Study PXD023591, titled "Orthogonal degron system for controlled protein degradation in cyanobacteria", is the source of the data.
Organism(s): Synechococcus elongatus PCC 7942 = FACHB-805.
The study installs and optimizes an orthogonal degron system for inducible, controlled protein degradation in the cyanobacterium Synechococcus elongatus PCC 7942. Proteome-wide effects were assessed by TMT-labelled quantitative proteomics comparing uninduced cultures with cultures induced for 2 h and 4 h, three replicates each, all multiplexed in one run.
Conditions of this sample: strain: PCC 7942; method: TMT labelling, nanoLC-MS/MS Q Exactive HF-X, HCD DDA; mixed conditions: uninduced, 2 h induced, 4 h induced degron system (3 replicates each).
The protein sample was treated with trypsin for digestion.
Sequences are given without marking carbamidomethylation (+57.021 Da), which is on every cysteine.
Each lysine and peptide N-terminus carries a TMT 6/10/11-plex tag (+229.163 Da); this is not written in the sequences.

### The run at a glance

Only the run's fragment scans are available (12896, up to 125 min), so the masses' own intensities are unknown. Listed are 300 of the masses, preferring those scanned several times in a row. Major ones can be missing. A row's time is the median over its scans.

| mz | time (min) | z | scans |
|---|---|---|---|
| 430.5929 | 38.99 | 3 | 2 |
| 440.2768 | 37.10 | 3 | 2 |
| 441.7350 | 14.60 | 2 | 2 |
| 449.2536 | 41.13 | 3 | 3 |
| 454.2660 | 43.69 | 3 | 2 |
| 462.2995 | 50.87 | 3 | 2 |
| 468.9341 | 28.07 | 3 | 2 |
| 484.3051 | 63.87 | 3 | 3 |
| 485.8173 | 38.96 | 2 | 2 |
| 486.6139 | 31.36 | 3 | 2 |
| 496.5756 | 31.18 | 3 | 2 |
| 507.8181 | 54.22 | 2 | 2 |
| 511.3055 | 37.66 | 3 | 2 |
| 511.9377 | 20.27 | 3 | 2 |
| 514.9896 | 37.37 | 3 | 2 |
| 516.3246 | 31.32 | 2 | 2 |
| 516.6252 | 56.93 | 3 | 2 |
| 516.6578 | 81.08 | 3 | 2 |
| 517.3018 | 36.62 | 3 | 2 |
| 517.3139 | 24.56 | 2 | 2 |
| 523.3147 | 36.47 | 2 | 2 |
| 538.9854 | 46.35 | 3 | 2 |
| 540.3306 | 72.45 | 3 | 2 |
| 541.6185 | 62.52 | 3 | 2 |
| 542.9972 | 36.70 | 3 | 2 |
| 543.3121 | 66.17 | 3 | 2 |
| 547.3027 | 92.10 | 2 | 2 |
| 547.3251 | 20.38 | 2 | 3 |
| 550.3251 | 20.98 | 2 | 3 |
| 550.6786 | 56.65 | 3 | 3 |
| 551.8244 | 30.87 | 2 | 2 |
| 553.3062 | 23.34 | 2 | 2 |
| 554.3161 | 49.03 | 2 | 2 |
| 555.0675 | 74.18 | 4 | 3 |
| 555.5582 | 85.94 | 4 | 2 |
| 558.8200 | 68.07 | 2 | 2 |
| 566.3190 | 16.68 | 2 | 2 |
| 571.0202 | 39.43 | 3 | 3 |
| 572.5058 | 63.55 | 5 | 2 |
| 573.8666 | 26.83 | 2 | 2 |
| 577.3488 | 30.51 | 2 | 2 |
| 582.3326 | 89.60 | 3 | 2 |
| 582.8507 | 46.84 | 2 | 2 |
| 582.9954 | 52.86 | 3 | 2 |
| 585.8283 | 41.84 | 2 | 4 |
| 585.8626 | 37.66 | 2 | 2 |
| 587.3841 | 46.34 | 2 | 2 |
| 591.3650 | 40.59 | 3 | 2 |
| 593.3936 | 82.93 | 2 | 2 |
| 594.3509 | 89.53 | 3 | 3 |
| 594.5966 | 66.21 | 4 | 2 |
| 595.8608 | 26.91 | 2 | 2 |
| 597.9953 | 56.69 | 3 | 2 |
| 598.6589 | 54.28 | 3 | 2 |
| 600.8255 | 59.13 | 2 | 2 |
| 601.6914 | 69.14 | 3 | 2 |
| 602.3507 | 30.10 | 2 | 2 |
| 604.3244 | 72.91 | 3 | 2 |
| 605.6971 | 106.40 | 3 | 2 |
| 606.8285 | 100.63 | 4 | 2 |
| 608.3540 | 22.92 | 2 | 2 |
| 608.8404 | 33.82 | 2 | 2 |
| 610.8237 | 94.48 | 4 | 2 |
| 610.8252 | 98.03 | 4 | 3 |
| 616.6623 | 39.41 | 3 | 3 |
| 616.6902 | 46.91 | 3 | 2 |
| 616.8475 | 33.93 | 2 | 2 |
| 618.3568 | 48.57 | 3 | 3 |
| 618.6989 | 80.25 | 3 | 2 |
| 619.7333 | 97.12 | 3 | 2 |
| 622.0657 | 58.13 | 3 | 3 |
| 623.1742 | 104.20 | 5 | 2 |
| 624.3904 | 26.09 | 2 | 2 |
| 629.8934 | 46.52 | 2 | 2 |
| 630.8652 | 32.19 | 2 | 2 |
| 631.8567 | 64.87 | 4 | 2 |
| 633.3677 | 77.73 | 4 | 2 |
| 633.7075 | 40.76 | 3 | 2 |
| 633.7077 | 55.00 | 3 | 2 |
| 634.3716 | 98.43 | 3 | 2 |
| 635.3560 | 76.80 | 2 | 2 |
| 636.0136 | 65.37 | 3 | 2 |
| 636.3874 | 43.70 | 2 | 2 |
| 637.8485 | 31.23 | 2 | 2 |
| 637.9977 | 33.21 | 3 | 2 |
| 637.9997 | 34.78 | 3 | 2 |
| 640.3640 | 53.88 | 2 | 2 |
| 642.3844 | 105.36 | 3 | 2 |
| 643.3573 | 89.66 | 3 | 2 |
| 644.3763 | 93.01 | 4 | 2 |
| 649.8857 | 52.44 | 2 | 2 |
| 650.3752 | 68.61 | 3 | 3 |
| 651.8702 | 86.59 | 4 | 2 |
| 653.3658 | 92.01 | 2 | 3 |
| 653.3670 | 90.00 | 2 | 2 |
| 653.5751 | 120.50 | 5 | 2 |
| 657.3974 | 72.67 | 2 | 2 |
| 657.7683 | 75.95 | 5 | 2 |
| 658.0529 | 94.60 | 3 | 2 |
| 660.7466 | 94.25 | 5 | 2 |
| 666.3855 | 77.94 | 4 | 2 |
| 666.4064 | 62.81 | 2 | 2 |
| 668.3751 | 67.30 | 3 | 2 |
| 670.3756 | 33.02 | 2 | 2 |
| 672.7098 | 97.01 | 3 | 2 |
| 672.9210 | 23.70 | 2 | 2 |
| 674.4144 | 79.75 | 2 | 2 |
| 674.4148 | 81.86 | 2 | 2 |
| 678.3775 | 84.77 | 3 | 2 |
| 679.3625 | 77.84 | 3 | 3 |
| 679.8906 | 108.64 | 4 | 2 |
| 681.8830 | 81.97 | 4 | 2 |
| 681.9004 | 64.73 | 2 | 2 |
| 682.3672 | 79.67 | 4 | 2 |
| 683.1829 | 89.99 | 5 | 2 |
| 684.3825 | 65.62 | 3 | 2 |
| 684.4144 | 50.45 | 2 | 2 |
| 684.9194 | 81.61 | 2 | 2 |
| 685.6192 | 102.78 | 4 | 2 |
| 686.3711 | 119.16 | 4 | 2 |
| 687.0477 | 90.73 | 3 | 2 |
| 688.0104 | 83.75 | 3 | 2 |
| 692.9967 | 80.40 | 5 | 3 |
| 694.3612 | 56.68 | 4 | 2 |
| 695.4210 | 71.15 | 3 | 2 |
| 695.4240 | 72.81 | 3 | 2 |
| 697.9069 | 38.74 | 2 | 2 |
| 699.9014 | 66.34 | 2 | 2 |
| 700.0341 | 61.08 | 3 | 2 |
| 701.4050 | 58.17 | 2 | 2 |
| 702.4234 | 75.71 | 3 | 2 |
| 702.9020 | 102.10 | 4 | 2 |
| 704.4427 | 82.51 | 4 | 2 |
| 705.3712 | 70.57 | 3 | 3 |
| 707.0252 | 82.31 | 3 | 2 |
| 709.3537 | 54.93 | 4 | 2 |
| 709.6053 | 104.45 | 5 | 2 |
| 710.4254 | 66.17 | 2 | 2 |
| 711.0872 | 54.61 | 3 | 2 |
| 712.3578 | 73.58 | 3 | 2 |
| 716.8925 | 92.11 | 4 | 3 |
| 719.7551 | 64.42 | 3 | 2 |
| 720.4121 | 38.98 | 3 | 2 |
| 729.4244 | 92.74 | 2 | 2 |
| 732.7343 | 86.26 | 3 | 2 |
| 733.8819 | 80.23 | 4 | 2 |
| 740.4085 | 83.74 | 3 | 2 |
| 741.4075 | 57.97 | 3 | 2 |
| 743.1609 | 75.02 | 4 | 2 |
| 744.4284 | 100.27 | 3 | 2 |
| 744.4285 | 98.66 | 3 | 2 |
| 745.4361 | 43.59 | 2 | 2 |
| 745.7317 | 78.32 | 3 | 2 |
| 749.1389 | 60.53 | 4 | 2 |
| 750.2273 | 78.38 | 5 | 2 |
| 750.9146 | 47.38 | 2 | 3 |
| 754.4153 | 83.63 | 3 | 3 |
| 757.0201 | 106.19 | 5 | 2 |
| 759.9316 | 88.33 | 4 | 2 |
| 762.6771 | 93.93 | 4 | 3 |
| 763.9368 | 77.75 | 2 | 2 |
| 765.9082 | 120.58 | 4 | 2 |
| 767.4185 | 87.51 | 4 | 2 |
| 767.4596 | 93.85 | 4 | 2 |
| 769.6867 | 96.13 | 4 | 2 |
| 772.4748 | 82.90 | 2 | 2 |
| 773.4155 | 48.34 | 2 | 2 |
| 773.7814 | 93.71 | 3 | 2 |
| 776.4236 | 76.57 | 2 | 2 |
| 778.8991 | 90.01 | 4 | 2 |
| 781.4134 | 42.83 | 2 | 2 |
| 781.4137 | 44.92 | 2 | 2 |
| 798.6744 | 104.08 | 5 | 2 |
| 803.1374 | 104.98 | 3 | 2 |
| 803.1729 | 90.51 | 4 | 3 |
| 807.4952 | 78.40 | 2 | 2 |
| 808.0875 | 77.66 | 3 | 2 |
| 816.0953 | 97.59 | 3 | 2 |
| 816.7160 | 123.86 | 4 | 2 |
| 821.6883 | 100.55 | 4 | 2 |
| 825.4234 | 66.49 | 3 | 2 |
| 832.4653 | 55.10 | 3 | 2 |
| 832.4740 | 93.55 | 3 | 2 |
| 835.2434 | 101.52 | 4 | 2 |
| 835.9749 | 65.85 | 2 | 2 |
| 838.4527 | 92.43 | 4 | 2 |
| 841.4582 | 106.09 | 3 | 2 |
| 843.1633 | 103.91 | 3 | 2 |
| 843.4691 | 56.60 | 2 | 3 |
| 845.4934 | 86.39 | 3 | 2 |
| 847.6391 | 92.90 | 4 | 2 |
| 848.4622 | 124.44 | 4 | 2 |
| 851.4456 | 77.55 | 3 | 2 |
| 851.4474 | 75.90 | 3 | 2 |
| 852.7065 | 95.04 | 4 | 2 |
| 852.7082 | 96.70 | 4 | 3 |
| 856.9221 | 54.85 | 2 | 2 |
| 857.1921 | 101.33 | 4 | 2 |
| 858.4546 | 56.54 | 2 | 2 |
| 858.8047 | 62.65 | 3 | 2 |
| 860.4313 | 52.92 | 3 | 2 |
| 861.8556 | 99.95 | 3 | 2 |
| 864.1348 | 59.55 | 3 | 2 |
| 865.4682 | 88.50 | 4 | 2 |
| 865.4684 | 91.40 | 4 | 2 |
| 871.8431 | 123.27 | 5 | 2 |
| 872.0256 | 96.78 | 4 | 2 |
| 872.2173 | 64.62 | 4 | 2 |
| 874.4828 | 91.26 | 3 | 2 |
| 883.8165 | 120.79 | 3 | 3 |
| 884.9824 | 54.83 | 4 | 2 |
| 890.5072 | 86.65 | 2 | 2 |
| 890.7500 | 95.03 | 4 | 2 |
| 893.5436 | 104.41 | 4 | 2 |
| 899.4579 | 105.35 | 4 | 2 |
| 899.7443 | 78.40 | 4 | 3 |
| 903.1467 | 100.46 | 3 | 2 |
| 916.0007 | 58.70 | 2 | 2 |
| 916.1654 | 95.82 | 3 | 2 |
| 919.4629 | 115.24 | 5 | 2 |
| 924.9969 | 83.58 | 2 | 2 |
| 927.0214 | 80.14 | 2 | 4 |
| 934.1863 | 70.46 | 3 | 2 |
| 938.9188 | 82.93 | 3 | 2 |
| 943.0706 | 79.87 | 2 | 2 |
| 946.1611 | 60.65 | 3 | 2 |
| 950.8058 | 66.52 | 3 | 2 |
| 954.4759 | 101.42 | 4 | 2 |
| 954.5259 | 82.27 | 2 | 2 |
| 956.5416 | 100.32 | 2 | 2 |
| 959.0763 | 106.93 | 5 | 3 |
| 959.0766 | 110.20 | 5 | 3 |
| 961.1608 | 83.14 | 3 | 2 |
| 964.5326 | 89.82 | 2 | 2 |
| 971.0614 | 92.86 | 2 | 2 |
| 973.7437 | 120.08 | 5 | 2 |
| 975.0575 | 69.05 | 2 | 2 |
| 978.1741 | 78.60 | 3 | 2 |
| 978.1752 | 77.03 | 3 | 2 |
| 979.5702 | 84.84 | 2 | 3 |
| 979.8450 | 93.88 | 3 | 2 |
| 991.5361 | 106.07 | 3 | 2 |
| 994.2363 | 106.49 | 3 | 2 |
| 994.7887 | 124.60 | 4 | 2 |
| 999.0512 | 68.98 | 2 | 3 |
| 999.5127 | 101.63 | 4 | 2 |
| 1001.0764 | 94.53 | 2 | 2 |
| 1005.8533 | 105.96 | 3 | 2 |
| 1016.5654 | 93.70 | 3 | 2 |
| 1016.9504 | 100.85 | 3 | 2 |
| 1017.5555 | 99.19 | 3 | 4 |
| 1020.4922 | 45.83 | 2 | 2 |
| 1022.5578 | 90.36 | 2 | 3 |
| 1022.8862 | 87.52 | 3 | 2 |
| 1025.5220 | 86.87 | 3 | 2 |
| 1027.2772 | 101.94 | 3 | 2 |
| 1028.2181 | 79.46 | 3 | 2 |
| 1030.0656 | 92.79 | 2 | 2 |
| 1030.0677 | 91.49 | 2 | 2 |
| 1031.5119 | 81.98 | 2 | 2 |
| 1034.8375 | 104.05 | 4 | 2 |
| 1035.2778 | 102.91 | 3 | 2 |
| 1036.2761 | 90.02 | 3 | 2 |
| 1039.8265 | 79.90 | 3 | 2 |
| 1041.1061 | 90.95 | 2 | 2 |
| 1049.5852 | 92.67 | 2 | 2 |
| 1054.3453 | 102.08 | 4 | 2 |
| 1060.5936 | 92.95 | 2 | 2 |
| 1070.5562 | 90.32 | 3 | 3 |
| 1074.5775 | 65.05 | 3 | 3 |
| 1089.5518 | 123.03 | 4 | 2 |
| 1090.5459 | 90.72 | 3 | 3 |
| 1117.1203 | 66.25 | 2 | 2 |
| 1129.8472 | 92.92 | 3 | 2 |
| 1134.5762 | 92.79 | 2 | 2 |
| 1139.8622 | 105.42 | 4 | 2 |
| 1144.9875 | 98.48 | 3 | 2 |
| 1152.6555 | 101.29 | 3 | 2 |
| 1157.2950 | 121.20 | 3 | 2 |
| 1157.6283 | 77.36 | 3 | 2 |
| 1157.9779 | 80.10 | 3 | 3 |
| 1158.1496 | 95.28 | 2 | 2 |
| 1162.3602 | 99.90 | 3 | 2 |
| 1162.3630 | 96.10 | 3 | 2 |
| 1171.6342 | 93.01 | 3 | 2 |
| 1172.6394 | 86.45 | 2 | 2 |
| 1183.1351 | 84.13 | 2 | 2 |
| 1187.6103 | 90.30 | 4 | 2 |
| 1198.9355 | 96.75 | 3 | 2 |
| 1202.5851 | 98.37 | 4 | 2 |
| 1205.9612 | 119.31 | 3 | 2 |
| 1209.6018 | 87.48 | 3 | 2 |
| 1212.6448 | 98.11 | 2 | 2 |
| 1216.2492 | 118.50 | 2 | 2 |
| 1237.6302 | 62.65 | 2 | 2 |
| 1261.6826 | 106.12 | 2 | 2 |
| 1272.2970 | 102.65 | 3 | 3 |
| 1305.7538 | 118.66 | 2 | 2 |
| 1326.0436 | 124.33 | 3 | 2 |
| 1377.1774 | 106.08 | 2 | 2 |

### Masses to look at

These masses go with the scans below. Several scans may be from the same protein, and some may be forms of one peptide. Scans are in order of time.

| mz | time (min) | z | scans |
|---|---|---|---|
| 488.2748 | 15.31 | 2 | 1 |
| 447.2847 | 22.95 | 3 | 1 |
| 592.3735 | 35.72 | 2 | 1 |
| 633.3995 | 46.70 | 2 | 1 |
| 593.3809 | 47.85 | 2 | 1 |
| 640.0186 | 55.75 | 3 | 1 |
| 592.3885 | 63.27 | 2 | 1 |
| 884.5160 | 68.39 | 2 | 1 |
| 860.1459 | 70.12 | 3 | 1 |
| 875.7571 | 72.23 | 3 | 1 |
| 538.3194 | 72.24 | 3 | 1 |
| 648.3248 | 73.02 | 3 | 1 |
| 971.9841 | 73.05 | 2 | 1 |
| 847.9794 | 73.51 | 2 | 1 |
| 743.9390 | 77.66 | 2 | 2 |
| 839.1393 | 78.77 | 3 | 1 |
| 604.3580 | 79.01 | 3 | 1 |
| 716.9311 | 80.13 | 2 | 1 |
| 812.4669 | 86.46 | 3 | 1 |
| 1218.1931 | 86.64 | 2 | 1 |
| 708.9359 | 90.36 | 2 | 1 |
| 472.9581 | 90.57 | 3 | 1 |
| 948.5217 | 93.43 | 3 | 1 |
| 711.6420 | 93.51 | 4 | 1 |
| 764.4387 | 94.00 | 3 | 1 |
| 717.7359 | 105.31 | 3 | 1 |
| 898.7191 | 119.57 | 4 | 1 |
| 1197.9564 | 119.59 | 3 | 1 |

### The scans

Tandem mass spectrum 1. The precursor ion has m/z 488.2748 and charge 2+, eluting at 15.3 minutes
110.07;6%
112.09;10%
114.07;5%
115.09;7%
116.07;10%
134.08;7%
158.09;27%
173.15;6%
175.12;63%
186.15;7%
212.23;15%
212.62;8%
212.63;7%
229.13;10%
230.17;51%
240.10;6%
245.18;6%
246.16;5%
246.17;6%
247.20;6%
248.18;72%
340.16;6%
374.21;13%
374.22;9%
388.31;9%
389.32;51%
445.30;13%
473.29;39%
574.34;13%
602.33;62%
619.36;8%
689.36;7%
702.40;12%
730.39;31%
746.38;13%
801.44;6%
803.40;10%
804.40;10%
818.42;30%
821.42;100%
Assignment: GSVEQAR (prob. 99%)
What each peak is: 175.12: y1, 246.16: y2, 374.21: y3, 689.36: y6, 374.22: b2, 473.29: b3, 602.33: b4, 730.39: b5, 801.44: b6, 158.09: y1-NH3, 229.13: y2-NH3, 445.30: a3, 574.34: a4, 702.40: a5, 112.09: imm R-NH3, 230.17: cleaved tag

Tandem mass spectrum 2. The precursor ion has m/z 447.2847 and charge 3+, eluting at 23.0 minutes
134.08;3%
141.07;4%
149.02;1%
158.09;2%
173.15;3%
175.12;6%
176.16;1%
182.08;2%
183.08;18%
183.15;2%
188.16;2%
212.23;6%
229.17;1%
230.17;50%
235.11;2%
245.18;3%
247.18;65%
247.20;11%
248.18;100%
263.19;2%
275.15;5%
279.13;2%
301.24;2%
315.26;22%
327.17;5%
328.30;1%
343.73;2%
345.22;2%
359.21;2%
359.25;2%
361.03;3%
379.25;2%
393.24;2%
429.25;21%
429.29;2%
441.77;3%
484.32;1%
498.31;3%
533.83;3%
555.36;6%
Assignment: RVQTAPIAVR (prob. 90%)
What each peak is: 175.12: y1, 345.22: y3, 555.36: y5, 393.24: b5^2+, 441.77: b6^2+, 498.31: b7^2+, 533.83: b8^2+, 158.09: y1-NH3, 230.17: cleaved tag

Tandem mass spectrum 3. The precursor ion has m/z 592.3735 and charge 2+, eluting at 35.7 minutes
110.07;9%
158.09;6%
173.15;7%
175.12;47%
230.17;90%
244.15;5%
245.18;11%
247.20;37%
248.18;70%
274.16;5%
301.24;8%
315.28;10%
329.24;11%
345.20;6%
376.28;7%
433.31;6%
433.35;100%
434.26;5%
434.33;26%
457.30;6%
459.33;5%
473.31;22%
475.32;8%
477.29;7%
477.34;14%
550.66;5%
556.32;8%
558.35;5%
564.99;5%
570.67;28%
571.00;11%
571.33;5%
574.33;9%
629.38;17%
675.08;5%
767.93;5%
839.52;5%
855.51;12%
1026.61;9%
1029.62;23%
Assignment: VQTAPIAVR (prob. 99%)
What each peak is: 175.12: y1, 855.51: y8, 329.24: b1, 457.30: b2, 558.35: b3, 629.38: b4, 839.52: b6, 158.09: y1-NH3, 301.24: a1, 230.17: cleaved tag

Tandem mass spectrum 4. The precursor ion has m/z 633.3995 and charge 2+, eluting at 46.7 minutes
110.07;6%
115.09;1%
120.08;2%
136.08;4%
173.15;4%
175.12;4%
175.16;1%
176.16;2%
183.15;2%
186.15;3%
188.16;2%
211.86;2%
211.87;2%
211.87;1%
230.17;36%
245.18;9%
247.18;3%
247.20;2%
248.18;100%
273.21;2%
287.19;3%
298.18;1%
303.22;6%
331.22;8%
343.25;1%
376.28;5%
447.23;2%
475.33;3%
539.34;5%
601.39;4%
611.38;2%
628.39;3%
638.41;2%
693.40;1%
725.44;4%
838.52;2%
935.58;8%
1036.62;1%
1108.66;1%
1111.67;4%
Assignment: TPLSVYK (prob. 99%)
What each peak is: 376.28: y1, 539.34: y2, 638.41: y3, 725.44: y4, 838.52: y5, 935.58: y6, 331.22: b1, 628.39: b4, 303.22: a1, 136.08: imm Y, 230.17: cleaved tag

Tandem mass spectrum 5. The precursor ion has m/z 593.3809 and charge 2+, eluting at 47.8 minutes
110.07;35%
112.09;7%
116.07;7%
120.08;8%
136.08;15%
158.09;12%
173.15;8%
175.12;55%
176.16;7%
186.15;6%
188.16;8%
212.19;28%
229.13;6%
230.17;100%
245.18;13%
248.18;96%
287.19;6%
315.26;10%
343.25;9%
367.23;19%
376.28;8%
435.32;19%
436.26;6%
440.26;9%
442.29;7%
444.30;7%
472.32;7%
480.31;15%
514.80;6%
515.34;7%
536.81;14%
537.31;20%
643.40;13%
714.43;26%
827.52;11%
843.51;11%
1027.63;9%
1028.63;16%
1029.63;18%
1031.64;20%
Assignment: LTAQAIIAR (prob. 99%)
What each peak is: 175.12: y1, 843.51: y8, 343.25: b1, 444.30: b2, 515.34: b3, 643.40: b4, 714.43: b5, 827.52: b6, 158.09: y1-NH3, 229.13: y2-NH3, 315.26: a1, 112.09: imm R-NH3, 230.17: cleaved tag

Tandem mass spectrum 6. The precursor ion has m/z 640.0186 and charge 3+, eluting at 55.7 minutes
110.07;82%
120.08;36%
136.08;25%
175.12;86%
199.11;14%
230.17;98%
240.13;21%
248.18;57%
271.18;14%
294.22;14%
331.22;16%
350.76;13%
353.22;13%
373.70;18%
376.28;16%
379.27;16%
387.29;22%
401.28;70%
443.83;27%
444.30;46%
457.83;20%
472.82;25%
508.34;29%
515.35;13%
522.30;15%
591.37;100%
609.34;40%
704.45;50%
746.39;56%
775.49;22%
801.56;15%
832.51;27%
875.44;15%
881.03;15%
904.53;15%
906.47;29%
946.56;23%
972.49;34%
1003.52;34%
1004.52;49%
Assignment: TLFIAGNPEHSSFIR (prob. 99%)
What each peak is: 175.12: y1, 522.30: y4, 609.34: y5, 746.39: y6, 373.70: y6^2+, 875.44: y7, 972.49: y8, 331.22: b1, 444.30: b2, 591.37: b3, 704.45: b4, 775.49: b5, 832.51: b6, 946.56: b7, 271.18: y2-NH3, 110.07: imm H, 120.08: imm F, 230.17: cleaved tag

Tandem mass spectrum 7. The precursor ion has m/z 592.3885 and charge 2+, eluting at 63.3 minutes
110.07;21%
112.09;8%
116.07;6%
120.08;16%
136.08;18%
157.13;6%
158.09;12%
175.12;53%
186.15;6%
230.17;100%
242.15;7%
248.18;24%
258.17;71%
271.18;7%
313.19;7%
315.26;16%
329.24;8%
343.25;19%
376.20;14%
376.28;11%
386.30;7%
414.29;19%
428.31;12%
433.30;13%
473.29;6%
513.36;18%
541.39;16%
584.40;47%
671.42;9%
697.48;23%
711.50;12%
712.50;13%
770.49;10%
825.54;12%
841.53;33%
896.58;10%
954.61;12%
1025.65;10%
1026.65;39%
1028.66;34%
Assignment: IAVAIQALR (prob. 99%)
What each peak is: 175.12: y1, 671.42: y6, 770.49: y7, 841.53: y8, 343.25: b1, 414.29: b2, 513.36: b3, 584.40: b4, 697.48: b5, 825.54: b6, 896.58: b7, 158.09: y1-NH3, 271.18: y2-NH3, 315.26: a1, 386.30: a2, 242.15: internal AVA, 313.19: internal AIQ, 112.09: imm R-NH3, 230.17: cleaved tag

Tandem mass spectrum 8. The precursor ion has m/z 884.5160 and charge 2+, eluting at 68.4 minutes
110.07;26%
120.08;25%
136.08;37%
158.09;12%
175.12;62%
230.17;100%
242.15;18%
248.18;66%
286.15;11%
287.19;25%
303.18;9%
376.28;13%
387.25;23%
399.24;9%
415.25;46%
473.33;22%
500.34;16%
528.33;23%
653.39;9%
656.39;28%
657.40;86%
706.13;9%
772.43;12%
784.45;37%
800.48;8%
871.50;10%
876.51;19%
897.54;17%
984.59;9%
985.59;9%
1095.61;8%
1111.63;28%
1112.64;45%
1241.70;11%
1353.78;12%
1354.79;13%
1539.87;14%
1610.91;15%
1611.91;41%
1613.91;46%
Assignment: GQLQQIVDIQLQR (prob. 99%)
What each peak is: 175.12: y1, 303.18: y2, 657.40: y5, 772.43: y6, 871.50: y7, 984.59: y8, 1112.64: y9, 1353.78: y11, 287.19: b1, 415.25: b2, 528.33: b3, 656.39: b4, 784.45: b5, 897.54: b6, 1111.63: b8, 158.09: y1-NH3, 286.15: y2-NH3, 399.24: y3-NH3, 1095.61: y9-NH3, 387.25: a2, 500.34: a3, 242.15: internal QL, 230.17: cleaved tag, 985.59: y8 isotope, 1354.79: y11 isotope

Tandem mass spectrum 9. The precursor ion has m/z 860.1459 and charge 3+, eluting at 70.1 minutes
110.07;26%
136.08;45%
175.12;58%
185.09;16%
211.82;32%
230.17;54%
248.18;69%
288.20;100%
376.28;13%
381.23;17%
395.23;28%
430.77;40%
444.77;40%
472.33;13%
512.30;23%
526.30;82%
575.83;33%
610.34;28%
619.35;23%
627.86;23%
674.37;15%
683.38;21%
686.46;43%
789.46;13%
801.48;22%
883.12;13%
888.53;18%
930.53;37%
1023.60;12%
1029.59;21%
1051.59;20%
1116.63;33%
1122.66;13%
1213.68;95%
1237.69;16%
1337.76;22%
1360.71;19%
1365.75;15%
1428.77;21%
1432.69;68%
Assignment: RFQQVYVSQPSVEDTIAILR (prob. 99%)
What each peak is: 175.12: y1, 288.20: y2, 472.33: y4, 686.46: y6, 801.48: y7, 930.53: y8, 1029.59: y9, 1116.63: y10, 1213.68: y11, 1428.77: y13, 789.46: b4, 395.23: b4^2+, 888.53: b5, 444.77: b5^2+, 1051.59: b6, 526.30: b6^2+, 575.83: b7^2+, 1237.69: b8, 619.35: b8^2+, 1365.75: b9, 683.38: b9^2+, 610.34: b8-H2O^2+, 674.37: b9-H2O^2+, 1023.60: a6, 1337.76: a9, 185.09: internal PS, 136.08: imm Y, 230.17: cleaved tag

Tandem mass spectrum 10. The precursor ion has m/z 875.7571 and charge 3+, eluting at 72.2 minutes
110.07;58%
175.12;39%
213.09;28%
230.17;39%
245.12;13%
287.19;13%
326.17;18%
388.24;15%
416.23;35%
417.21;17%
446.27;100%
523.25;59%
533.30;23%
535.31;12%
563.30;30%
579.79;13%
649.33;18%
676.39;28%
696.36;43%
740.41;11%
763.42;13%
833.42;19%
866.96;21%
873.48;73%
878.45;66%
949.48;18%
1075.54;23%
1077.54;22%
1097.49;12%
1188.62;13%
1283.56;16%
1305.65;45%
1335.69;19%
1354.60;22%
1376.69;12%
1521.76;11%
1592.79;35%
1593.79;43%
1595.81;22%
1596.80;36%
Assignment: AMTYHPDLIAGEGEFDTELMR (prob. 99%)
What each peak is: 175.12: y1, 649.33: y5, 1097.49: y9, 1283.56: y11, 1354.60: y12, 533.30: b3, 696.36: b4, 833.42: b5, 417.21: b5^2+, 523.25: b7^2+, 579.79: b8^2+, 326.17: internal PDL, 110.07: imm H, 230.17: cleaved tag
Another precursor seems to contribute: GEFLSDAQLDALSR (2+, m/z 875.96): 416.23: b2, 446.27: y4, 563.30: b3, 676.39: b4, 763.42: b5, 873.48: y8, 878.45: b6, 949.48: b7, 1075.54: y10, 1077.54: b8, 1188.62: y11, 1305.65: b10, 1335.69: y12, 1376.69: b11

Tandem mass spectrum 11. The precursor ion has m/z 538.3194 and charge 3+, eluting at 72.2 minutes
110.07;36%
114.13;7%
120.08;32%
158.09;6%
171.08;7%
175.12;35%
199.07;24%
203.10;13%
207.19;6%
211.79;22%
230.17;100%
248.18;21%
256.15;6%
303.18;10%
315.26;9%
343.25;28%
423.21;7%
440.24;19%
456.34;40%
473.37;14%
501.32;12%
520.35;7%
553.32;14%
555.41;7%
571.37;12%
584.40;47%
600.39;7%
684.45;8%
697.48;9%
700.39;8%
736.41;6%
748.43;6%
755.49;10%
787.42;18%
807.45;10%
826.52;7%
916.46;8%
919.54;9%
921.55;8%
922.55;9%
Assignment: LLQLESFLHQR (prob. 99%)
What each peak is: 175.12: y1, 303.18: y2, 440.24: y3, 553.32: y4, 700.39: y5, 787.42: y6, 916.46: y7, 343.25: b1, 456.34: b2, 584.40: b3, 697.48: b4, 826.52: b5, 158.09: y1-NH3, 423.21: y3-NH3, 315.26: a1, 110.07: imm H, 120.08: imm F, 230.17: cleaved tag
Another precursor seems to contribute: VIELAFR (2+, m/z 538.84): 571.37: b3, 684.45: b4, 748.43: y6, 755.49: b5

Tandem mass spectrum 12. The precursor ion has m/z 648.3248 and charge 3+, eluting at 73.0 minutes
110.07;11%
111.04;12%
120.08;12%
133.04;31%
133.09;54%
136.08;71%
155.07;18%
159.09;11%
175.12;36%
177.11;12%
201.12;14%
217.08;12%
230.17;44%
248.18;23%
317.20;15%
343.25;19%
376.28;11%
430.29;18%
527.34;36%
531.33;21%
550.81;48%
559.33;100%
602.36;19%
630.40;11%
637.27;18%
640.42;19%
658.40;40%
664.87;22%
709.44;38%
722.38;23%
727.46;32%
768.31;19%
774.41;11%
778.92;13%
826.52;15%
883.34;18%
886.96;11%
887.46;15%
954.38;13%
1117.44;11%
Assignment: SPLLSVYADMSNTCR (prob. 99%)
What each peak is: 175.12: y1, 637.27: y5, 768.31: y6, 883.34: y7, 954.38: y8, 1117.44: y9, 317.20: b1, 527.34: b3, 640.42: b4, 727.46: b5, 826.52: b6, 709.44: b5-H2O, 133.04: imm C(cam), 136.08: imm Y, 230.17: cleaved tag

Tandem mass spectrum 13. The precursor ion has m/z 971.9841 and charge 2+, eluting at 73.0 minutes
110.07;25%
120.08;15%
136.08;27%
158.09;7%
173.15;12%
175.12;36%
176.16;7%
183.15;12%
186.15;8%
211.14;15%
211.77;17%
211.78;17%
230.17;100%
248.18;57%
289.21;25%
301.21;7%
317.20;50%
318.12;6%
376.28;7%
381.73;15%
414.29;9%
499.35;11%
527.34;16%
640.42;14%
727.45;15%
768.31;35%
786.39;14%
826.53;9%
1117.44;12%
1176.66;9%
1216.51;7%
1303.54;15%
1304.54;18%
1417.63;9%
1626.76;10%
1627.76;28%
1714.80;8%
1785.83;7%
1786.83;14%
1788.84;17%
Same neutral mass as scan 12, at another charge and at about the same time. Recurring here: scan 12's b1, b3, b4, b5, b6, y1, y6 and y9.
Assignment: SPLLSVYADMSNTCR (prob. 99%)
What each peak is: 175.12: y1, 768.31: y6, 1117.44: y9, 1216.51: y10, 1303.54: y11, 1626.76: y14, 317.20: b1, 527.34: b3, 640.42: b4, 727.45: b5, 826.53: b6, 158.09: y1-NH3, 318.12: y2-NH3, 289.21: a1, 499.35: a3, 136.08: imm Y, 230.17: cleaved tag, 1304.54: y11 isotope

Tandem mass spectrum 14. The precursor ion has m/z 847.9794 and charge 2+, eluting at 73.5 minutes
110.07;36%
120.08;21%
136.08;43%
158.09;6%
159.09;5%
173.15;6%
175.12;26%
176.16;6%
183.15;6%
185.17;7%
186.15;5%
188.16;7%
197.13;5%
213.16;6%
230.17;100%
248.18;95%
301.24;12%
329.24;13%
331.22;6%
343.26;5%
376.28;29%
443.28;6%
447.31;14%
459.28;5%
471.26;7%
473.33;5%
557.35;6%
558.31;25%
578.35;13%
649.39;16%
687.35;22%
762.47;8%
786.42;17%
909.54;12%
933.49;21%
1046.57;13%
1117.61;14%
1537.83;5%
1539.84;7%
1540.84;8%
Assignment: VNDEVFIAMAK (prob. 99%)
What each peak is: 376.28: y1, 447.31: y2, 578.35: y3, 649.39: y4, 762.47: y5, 909.54: y6, 329.24: b1, 443.28: b2, 558.31: b3, 687.35: b4, 786.42: b5, 933.49: b6, 1046.57: b7, 1117.61: b8, 301.24: a1, 120.08: imm F, 230.17: cleaved tag

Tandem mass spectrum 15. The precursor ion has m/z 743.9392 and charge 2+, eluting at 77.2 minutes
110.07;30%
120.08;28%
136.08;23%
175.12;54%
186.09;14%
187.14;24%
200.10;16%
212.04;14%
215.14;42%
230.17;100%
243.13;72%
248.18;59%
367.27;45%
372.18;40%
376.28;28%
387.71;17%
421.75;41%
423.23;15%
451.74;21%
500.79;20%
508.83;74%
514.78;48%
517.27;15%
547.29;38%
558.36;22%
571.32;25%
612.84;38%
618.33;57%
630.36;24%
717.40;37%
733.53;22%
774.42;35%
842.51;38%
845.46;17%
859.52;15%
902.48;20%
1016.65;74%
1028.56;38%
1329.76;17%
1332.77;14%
Assignment: RLEVDGELTLL (prob. 90%)
What each peak is: 421.75: b5^2+, 1028.56: b7, 514.78: b7^2+, 571.32: b8^2+, 612.84: b9-H2O^2+, 230.17: cleaved tag

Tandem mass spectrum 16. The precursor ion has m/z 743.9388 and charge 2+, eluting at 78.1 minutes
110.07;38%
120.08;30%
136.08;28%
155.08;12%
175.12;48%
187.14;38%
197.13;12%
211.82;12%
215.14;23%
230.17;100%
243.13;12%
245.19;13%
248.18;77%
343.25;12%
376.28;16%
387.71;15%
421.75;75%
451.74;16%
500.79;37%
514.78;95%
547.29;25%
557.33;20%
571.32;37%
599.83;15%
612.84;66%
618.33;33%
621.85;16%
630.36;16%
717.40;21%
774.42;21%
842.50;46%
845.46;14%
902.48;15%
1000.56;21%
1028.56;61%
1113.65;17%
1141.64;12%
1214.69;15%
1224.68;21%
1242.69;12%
Same precursor as scan 15. Shared peaks include that scan's b5^2+, b7, b7^2+ and b8^2+.
Assignment: RLEVDGELTLL (prob. 90%)
What each peak is: 245.19: y2, 842.50: b5, 421.75: b5^2+, 1028.56: b7, 514.78: b7^2+, 1141.64: b8, 571.32: b8^2+, 1242.69: b9, 621.85: b9^2+, 1224.68: b9-H2O, 612.84: b9-H2O^2+, 1000.56: a7, 1113.65: a8, 1214.69: a9, 230.17: cleaved tag

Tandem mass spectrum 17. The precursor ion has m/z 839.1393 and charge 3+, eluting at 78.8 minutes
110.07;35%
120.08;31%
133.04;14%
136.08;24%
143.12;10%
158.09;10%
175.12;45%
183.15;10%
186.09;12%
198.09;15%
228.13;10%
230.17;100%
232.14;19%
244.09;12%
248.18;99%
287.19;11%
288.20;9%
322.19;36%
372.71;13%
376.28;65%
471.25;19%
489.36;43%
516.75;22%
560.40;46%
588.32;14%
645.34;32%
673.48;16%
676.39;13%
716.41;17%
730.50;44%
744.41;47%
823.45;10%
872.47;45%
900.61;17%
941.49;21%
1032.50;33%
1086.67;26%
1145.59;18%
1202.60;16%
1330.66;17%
Assignment: TGAEGVQCIGQVGEGLGLAIK (prob. 99%)
What each peak is: 376.28: y1, 489.36: y2, 560.40: y3, 673.48: y4, 730.50: y5, 900.61: y7, 1086.67: y9, 588.32: b4, 645.34: b5, 744.41: b6, 872.47: b7, 1032.50: b8, 1145.59: b9, 1202.60: b10, 1330.66: b11, 716.41: a6, 158.09: internal GQ-CO, 186.09: internal GQ, 228.13: internal VQ, 244.09: internal GEG, 133.04: imm C(cam), 230.17: cleaved tag

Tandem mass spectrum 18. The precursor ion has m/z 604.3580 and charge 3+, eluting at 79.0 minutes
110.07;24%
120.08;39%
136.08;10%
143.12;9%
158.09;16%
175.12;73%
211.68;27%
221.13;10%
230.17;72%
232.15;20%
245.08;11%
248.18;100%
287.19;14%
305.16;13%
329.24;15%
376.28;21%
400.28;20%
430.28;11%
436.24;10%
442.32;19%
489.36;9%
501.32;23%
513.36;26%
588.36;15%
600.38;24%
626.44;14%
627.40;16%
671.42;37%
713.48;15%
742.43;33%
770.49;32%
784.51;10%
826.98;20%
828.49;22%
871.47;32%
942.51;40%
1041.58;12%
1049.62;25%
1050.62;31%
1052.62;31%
Assignment: VIGQDEAVVAVAAAIR (prob. 99%)
What each peak is: 175.12: y1, 430.28: y4, 501.32: y5, 600.38: y6, 671.42: y7, 770.49: y8, 329.24: b1, 442.32: b2, 627.40: b4, 742.43: b5, 871.47: b6, 942.51: b7, 1041.58: b8, 158.09: y1-NH3, 245.08: internal DE, 230.17: cleaved tag
Another precursor seems to contribute: GLLLSATFR (2+, m/z 603.88): 400.28: b2, 513.36: b3, 626.44: b4, 713.48: b5, 784.51: b6

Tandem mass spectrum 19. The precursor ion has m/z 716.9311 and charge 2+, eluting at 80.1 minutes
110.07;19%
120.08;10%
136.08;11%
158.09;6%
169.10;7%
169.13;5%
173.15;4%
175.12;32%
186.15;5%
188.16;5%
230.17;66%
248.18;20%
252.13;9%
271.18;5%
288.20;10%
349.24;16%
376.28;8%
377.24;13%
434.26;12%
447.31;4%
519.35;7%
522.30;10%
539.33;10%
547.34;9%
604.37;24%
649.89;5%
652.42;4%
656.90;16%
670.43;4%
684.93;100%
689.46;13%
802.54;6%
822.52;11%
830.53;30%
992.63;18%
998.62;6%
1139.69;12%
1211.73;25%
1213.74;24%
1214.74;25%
Assignment: FGLGLLPAM[+15.9949]IR (prob. 99%)
What each peak is: 175.12: y1, 288.20: y2, 377.24: b1, 434.26: b2, 547.34: b3, 604.37: b4, 830.53: b6, 998.62: b8, 158.09: y1-NH3, 271.18: y2-NH3, 539.33: y5-CH4SO, 652.42: y6-CH4SO, 822.52: y8-CH4SO, 992.63: y10-CH4SO, 349.24: a1, 519.35: a3, 802.54: a6, 684.93: prec-CH4SO^2+, 120.08: imm F, 230.17: cleaved tag

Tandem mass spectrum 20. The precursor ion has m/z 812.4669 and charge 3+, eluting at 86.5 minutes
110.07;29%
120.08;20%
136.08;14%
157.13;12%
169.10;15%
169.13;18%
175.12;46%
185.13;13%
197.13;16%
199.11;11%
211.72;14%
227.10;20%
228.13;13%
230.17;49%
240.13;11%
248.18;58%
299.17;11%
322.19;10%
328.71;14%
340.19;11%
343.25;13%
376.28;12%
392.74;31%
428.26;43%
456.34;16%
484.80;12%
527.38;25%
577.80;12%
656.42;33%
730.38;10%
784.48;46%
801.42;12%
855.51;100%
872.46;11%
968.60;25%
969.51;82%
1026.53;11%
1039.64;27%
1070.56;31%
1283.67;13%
Assignment: LLAEQAIALNVTPAAAANLADR (prob. 99%)
What each peak is: 175.12: y1, 730.38: y7, 801.42: y8, 872.46: y9, 969.51: y10, 1070.56: y11, 1283.67: y13, 343.25: b1, 456.34: b2, 527.38: b3, 656.42: b4, 784.48: b5, 855.51: b6, 968.60: b7, 1039.64: b8, 157.13: internal LA-CO, 169.10: internal PA, 185.13: internal LA, 199.11: internal TP, 228.13: internal LN, 240.13: internal PAA, 299.17: internal ALN, 230.17: cleaved tag

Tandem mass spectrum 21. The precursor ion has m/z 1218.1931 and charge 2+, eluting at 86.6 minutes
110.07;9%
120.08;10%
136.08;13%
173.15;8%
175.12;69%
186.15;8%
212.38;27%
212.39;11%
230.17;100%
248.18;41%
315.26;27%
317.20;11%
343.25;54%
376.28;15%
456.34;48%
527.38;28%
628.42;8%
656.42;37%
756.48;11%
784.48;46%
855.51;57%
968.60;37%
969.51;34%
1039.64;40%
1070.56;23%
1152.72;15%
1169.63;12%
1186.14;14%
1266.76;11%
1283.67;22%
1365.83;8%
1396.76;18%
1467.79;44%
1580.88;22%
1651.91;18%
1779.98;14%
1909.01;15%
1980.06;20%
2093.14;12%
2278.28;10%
Same neutral mass as scan 20, at another charge and at about the same time. The peaks in common include that scan's b5, b6, b7, b8, y1, y10, y11 and y13.
Assignment: LLAEQAIALNVTPAAAANLADR (prob. 99%)
What each peak is: 175.12: y1, 969.51: y10, 1070.56: y11, 1169.63: y12, 1283.67: y13, 1396.76: y14, 1467.79: y15, 1580.88: y16, 1651.91: y17, 1779.98: y18, 1909.01: y19, 1980.06: y20, 2093.14: y21, 343.25: b1, 456.34: b2, 527.38: b3, 656.42: b4, 784.48: b5, 855.51: b6, 968.60: b7, 1039.64: b8, 1152.72: b9, 1266.76: b10, 1365.83: b11, 315.26: a1, 628.42: a4, 756.48: a5, 230.17: cleaved tag

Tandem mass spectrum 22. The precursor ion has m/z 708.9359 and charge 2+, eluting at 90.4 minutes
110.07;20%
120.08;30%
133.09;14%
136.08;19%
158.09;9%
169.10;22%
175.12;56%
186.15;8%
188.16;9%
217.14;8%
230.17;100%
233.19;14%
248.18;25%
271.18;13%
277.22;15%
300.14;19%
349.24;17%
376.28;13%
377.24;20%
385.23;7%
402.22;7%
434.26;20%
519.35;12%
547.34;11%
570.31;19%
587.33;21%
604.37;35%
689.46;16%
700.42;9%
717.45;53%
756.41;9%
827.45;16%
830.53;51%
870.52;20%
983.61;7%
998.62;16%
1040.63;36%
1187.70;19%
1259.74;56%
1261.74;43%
Relative to scan 19, this peptide measures about 15.99 Da lighter. Shared peaks include scan 19's b1, b2, b3, b4, b6, b8 and y1.
Assignment: FGLGLLPAMIR (prob. 99%)
What each peak is: 175.12: y1, 587.33: y5, 700.42: y6, 870.52: y8, 983.61: y9, 1040.63: y10, 377.24: b1, 434.26: b2, 547.34: b3, 604.37: b4, 717.45: b5, 830.53: b6, 998.62: b8, 158.09: y1-NH3, 271.18: y2-NH3, 402.22: y3-NH3, 570.31: y5-NH3, 349.24: a1, 519.35: a3, 689.46: a5, 169.10: internal PA, 300.14: internal PAM, 120.08: imm F, 230.17: cleaved tag

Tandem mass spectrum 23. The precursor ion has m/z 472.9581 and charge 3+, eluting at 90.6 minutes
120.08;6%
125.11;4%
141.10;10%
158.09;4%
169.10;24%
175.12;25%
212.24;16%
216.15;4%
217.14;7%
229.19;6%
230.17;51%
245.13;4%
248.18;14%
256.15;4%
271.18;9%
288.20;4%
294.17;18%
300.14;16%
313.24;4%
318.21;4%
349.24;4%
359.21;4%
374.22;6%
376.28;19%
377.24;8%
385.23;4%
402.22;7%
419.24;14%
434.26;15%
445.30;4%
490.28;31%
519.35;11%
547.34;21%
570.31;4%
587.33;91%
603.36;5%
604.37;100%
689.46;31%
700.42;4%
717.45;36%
Same neutral mass as scan 22, in a different charge state and at about the same time. Recurring here: scan 22's b1, b2, b3, b4, b5, y1, y5 and y6.
Assignment: FGLGLLPAMIR (prob. 99%)
What each peak is: 175.12: y1, 288.20: y2, 419.24: y3, 490.28: y4, 587.33: y5, 294.17: y5^2+, 700.42: y6, 377.24: b1, 434.26: b2, 547.34: b3, 604.37: b4, 717.45: b5, 158.09: y1-NH3, 271.18: y2-NH3, 402.22: y3-NH3, 570.31: y5-NH3, 349.24: a1, 519.35: a3, 689.46: a5, 141.10: internal PA-CO, 169.10: internal PA, 217.14: internal MI-CO, 245.13: internal MI, 300.14: internal PAM, 120.08: imm F, 230.17: cleaved tag

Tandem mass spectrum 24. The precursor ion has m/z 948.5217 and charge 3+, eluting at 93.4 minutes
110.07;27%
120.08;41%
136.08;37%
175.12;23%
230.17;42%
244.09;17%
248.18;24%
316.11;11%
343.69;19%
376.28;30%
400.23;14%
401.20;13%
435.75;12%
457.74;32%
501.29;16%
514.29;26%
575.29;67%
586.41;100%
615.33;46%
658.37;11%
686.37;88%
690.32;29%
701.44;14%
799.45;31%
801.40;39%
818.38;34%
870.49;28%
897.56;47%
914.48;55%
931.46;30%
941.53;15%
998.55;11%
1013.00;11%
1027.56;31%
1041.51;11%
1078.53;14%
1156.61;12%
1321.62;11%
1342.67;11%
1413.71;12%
Assignment: GQEEQLIEADAYVSALPVDPLK (prob. 90%)
What each peak is: 376.28: y1, 586.41: y3, 701.44: y4, 897.56: y6, 801.40: b5, 914.48: b6, 1027.56: b7, 1156.61: b8, 1342.67: b10, 1413.71: b11, 316.11: internal EAD, 136.08: imm Y, 230.17: cleaved tag

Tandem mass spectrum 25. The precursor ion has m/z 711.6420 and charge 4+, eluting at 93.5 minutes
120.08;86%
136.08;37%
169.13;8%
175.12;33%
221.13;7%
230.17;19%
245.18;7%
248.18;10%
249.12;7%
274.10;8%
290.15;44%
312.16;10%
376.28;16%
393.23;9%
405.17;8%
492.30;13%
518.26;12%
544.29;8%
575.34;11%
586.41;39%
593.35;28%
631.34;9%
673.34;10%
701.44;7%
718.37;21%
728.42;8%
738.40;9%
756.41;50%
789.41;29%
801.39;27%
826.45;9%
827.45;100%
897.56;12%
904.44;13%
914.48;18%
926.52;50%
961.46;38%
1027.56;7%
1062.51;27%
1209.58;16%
The same neutral mass as scan 24, at another charge and at about the same time. The peaks in common include scan 24's b5, b6, b7, y1, y3, y4 and y6.
Assignment: GQEEQLIEADAYVSALPVDPLK (prob. 90%)
What each peak is: 376.28: y1, 245.18: y2^2+, 586.41: y3, 701.44: y4, 897.56: y6, 544.29: b3, 673.34: b4, 801.39: b5, 914.48: b6, 1027.56: b7, 312.16: internal PVD, 136.08: imm Y, 230.17: cleaved tag
Another precursor seems to contribute: YVTYAVFTGDASILDDR (3+, m/z 712.37): 175.12: y1, 290.15: y2, 405.17: y3, 492.30: b2, 518.26: y4, 593.35: b3, 631.34: y5, 718.37: y6, 756.41: b4, 789.41: y7, 827.45: b5, 904.44: y8, 926.52: b6, 961.46: y9, 1062.51: y10, 1209.58: y11

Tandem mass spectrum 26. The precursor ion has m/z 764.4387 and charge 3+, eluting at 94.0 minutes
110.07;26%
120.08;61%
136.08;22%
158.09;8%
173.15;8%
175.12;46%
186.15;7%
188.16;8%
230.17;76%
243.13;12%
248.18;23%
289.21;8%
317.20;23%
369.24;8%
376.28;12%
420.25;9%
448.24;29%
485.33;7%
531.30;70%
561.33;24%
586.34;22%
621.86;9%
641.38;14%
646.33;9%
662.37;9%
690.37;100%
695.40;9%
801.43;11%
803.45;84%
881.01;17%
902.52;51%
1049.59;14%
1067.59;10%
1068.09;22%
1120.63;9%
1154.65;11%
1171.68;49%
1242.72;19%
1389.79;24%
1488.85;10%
Assignment: SMLELVFAPAKDWIGR (prob. 99%)
What each peak is: 175.12: y1, 531.30: y4, 646.33: y5, 1171.68: y8, 586.34: y8^2+, 1242.72: y9, 621.86: y9^2+, 1389.79: y10, 695.40: y10^2+, 1488.85: y11, 317.20: b1, 448.24: b2, 561.33: b3, 690.37: b4, 803.45: b5, 902.52: b6, 1049.59: b7, 1120.63: b8, 881.01: b12^2+, 158.09: y1-NH3, 1154.65: y8-NH3, 289.21: a1, 420.25: a2, 662.37: a4, 243.13: internal LE, 641.38: internal PAKD, 120.08: imm F, 230.17: cleaved tag

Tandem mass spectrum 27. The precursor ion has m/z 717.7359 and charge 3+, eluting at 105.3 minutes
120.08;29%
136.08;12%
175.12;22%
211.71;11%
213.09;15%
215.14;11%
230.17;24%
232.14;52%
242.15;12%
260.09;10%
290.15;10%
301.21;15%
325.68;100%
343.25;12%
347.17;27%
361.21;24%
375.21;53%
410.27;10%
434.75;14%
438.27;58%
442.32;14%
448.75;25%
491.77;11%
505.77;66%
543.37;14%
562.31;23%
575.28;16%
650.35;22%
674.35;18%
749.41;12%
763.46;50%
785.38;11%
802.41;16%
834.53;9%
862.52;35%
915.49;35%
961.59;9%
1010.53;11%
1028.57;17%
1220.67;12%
Assignment: AHPDVFNLLLQVLDDGR (prob. 99%)
What each peak is: 175.12: y1, 232.14: y2, 347.17: y3, 575.28: y5, 674.35: y6, 802.41: y7, 915.49: y8, 1028.57: y9, 301.21: b1, 438.27: b2, 650.35: b4, 325.68: b4^2+, 749.41: b5, 375.21: b5^2+, 448.75: b6^2+, 1010.53: b7, 505.77: b7^2+, 562.31: b8^2+, 785.38: y7-NH3, 410.27: a2, 213.09: internal PD, 242.15: internal LQ, 120.08: imm F, 230.17: cleaved tag

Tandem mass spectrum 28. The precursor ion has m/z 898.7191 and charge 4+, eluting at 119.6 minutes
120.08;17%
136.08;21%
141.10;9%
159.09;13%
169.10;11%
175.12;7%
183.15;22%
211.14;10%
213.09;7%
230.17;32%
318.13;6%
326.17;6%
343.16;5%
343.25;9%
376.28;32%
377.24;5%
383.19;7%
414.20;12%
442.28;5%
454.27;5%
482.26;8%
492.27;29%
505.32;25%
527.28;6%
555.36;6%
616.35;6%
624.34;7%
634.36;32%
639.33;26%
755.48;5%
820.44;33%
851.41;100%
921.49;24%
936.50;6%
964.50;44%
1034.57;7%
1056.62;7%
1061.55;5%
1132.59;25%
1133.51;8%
Assignment: FDFPDIPAPINGVAAILSNNDM[+15.9949]LTWEEK (prob. 90%)
What each peak is: 376.28: y1, 505.32: y2, 634.36: y3, 820.44: y4, 921.49: y5, 1034.57: y6, 377.24: b1, 492.27: b2, 639.33: b3, 851.41: b5, 964.50: b6, 1061.55: b7, 1132.59: b8, 616.35: y3-H2O, 936.50: a6, 141.10: internal PA-CO, 169.10: internal PA, 183.15: internal IP-CO, 211.14: internal IP, 213.09: internal PD, 326.17: internal PDI, 120.08: imm F, 159.09: imm W, 230.17: cleaved tag

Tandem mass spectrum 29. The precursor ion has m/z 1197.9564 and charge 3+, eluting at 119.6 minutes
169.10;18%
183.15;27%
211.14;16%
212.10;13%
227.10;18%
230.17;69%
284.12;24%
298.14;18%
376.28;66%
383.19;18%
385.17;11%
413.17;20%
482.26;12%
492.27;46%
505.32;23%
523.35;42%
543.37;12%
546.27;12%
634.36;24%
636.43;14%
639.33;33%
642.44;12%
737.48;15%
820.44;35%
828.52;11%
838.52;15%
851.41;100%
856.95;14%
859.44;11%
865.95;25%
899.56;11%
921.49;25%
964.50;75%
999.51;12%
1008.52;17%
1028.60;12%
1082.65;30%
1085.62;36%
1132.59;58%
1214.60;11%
Same neutral mass as scan 28, in a different charge state and at about the same time. Recurring here: scan 28's b5, b6, b8, y1, y2, y3, y4 and y5.
Assignment: FDFPDIPAPINGVAAILSNNDM[+15.9949]LTWEEK (prob. 90%)
What each peak is: 376.28: y1, 505.32: y2, 634.36: y3, 820.44: y4, 921.49: y5, 492.27: b2, 639.33: b3, 851.41: b5, 964.50: b6, 1132.59: b8, 169.10: internal PA, 183.15: internal IP-CO, 211.14: internal IP, 230.17: cleaved tag

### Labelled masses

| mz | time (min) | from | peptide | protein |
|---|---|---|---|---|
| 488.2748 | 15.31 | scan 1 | GSVEQAR | Asparaginase (Q31RX1) |
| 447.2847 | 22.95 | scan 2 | RVQTAPIAVR | Asparaginase (Q31RX1) |
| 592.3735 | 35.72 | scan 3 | VQTAPIAVR | Asparaginase (Q31RX1) |
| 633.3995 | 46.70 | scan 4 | TPLSVYK | pds |
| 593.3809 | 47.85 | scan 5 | LTAQAIIAR | pds |
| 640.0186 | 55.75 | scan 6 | TLFIAGNPEHSSFIR | Asparaginase (Q31RX1) |
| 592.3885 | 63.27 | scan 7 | IAVAIQALR | Asparaginase (Q31RX1) |
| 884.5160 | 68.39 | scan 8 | GQLQQIVDIQLQR | clpB2 |
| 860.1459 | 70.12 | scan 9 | RFQQVYVSQPSVEDTIAILR | clpB2 |
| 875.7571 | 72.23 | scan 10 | AMTYHPDLIAGEGEFDTELMR | Asparaginase (Q31RX1) |
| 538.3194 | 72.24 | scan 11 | LLQLESFLHQR | clpB2 |
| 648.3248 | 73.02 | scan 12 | SPLLSVYADMSNTCR | pds |
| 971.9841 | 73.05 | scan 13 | SPLLSVYADMSNTCR | pds |
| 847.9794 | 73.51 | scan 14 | VNDEVFIAMAK | pds |
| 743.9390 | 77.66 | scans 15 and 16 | RLEVDGELTLL | Asparaginase (Q31RX1) |
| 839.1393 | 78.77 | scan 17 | TGAEGVQCIGQVGEGLGLAIK | Asparaginase (Q31RX1) |
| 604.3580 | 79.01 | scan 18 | VIGQDEAVVAVAAAIR | clpB2 |
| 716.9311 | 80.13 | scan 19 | FGLGLLPAM[+15.9949]IR | pds |
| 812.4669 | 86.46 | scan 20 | LLAEQAIALNVTPAAAANLADR | clpB2 |
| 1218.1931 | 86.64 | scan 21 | LLAEQAIALNVTPAAAANLADR | clpB2 |
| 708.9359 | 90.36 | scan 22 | FGLGLLPAMIR | pds |
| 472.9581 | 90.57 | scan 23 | FGLGLLPAMIR | pds |
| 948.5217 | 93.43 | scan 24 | GQEEQLIEADAYVSALPVDPLK | pds |
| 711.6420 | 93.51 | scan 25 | GQEEQLIEADAYVSALPVDPLK | pds |
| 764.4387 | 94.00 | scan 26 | SMLELVFAPAKDWIGR | pds |
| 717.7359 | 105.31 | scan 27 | AHPDVFNLLLQVLDDGR | clpB2 |
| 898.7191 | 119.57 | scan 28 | FDFPDIPAPINGVAAILSNNDM[+15.9949]LTWEEK | pds |
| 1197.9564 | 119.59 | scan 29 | FDFPDIPAPINGVAAILSNNDM[+15.9949]LTWEEK | pds |

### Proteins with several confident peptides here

- Scans 1, 2, 3, 6, 7, 10, 15, 16 and 17: 8 peptides of Asparaginase (Synpcc7942_0166, Q31RX1). These scans cover residues 6-15, 39-53, 89-95, 214-234, 244-264, 274-282 and 307-317 of its 317 residues.
- Scans 4, 5, 12, 13, 14, 19, 22, 23, 24, 25, 26, 28 and 29: 8 peptides of 15-cis-phytoene desaturase (pds, P26294). These scans cover residues 98-125, 128-138, 164-174, 258-279, 325-339, 347-362, 399-405 and 448-456 of its 474 residues.
- Scans 8, 9, 11, 18, 20, 21 and 27: 6 peptides of Chaperone protein ClpB 2 (clpB2, O34209). These scans cover residues 338-357, 571-597, 694-710, 782-794 and 798-819 of its 895 residues.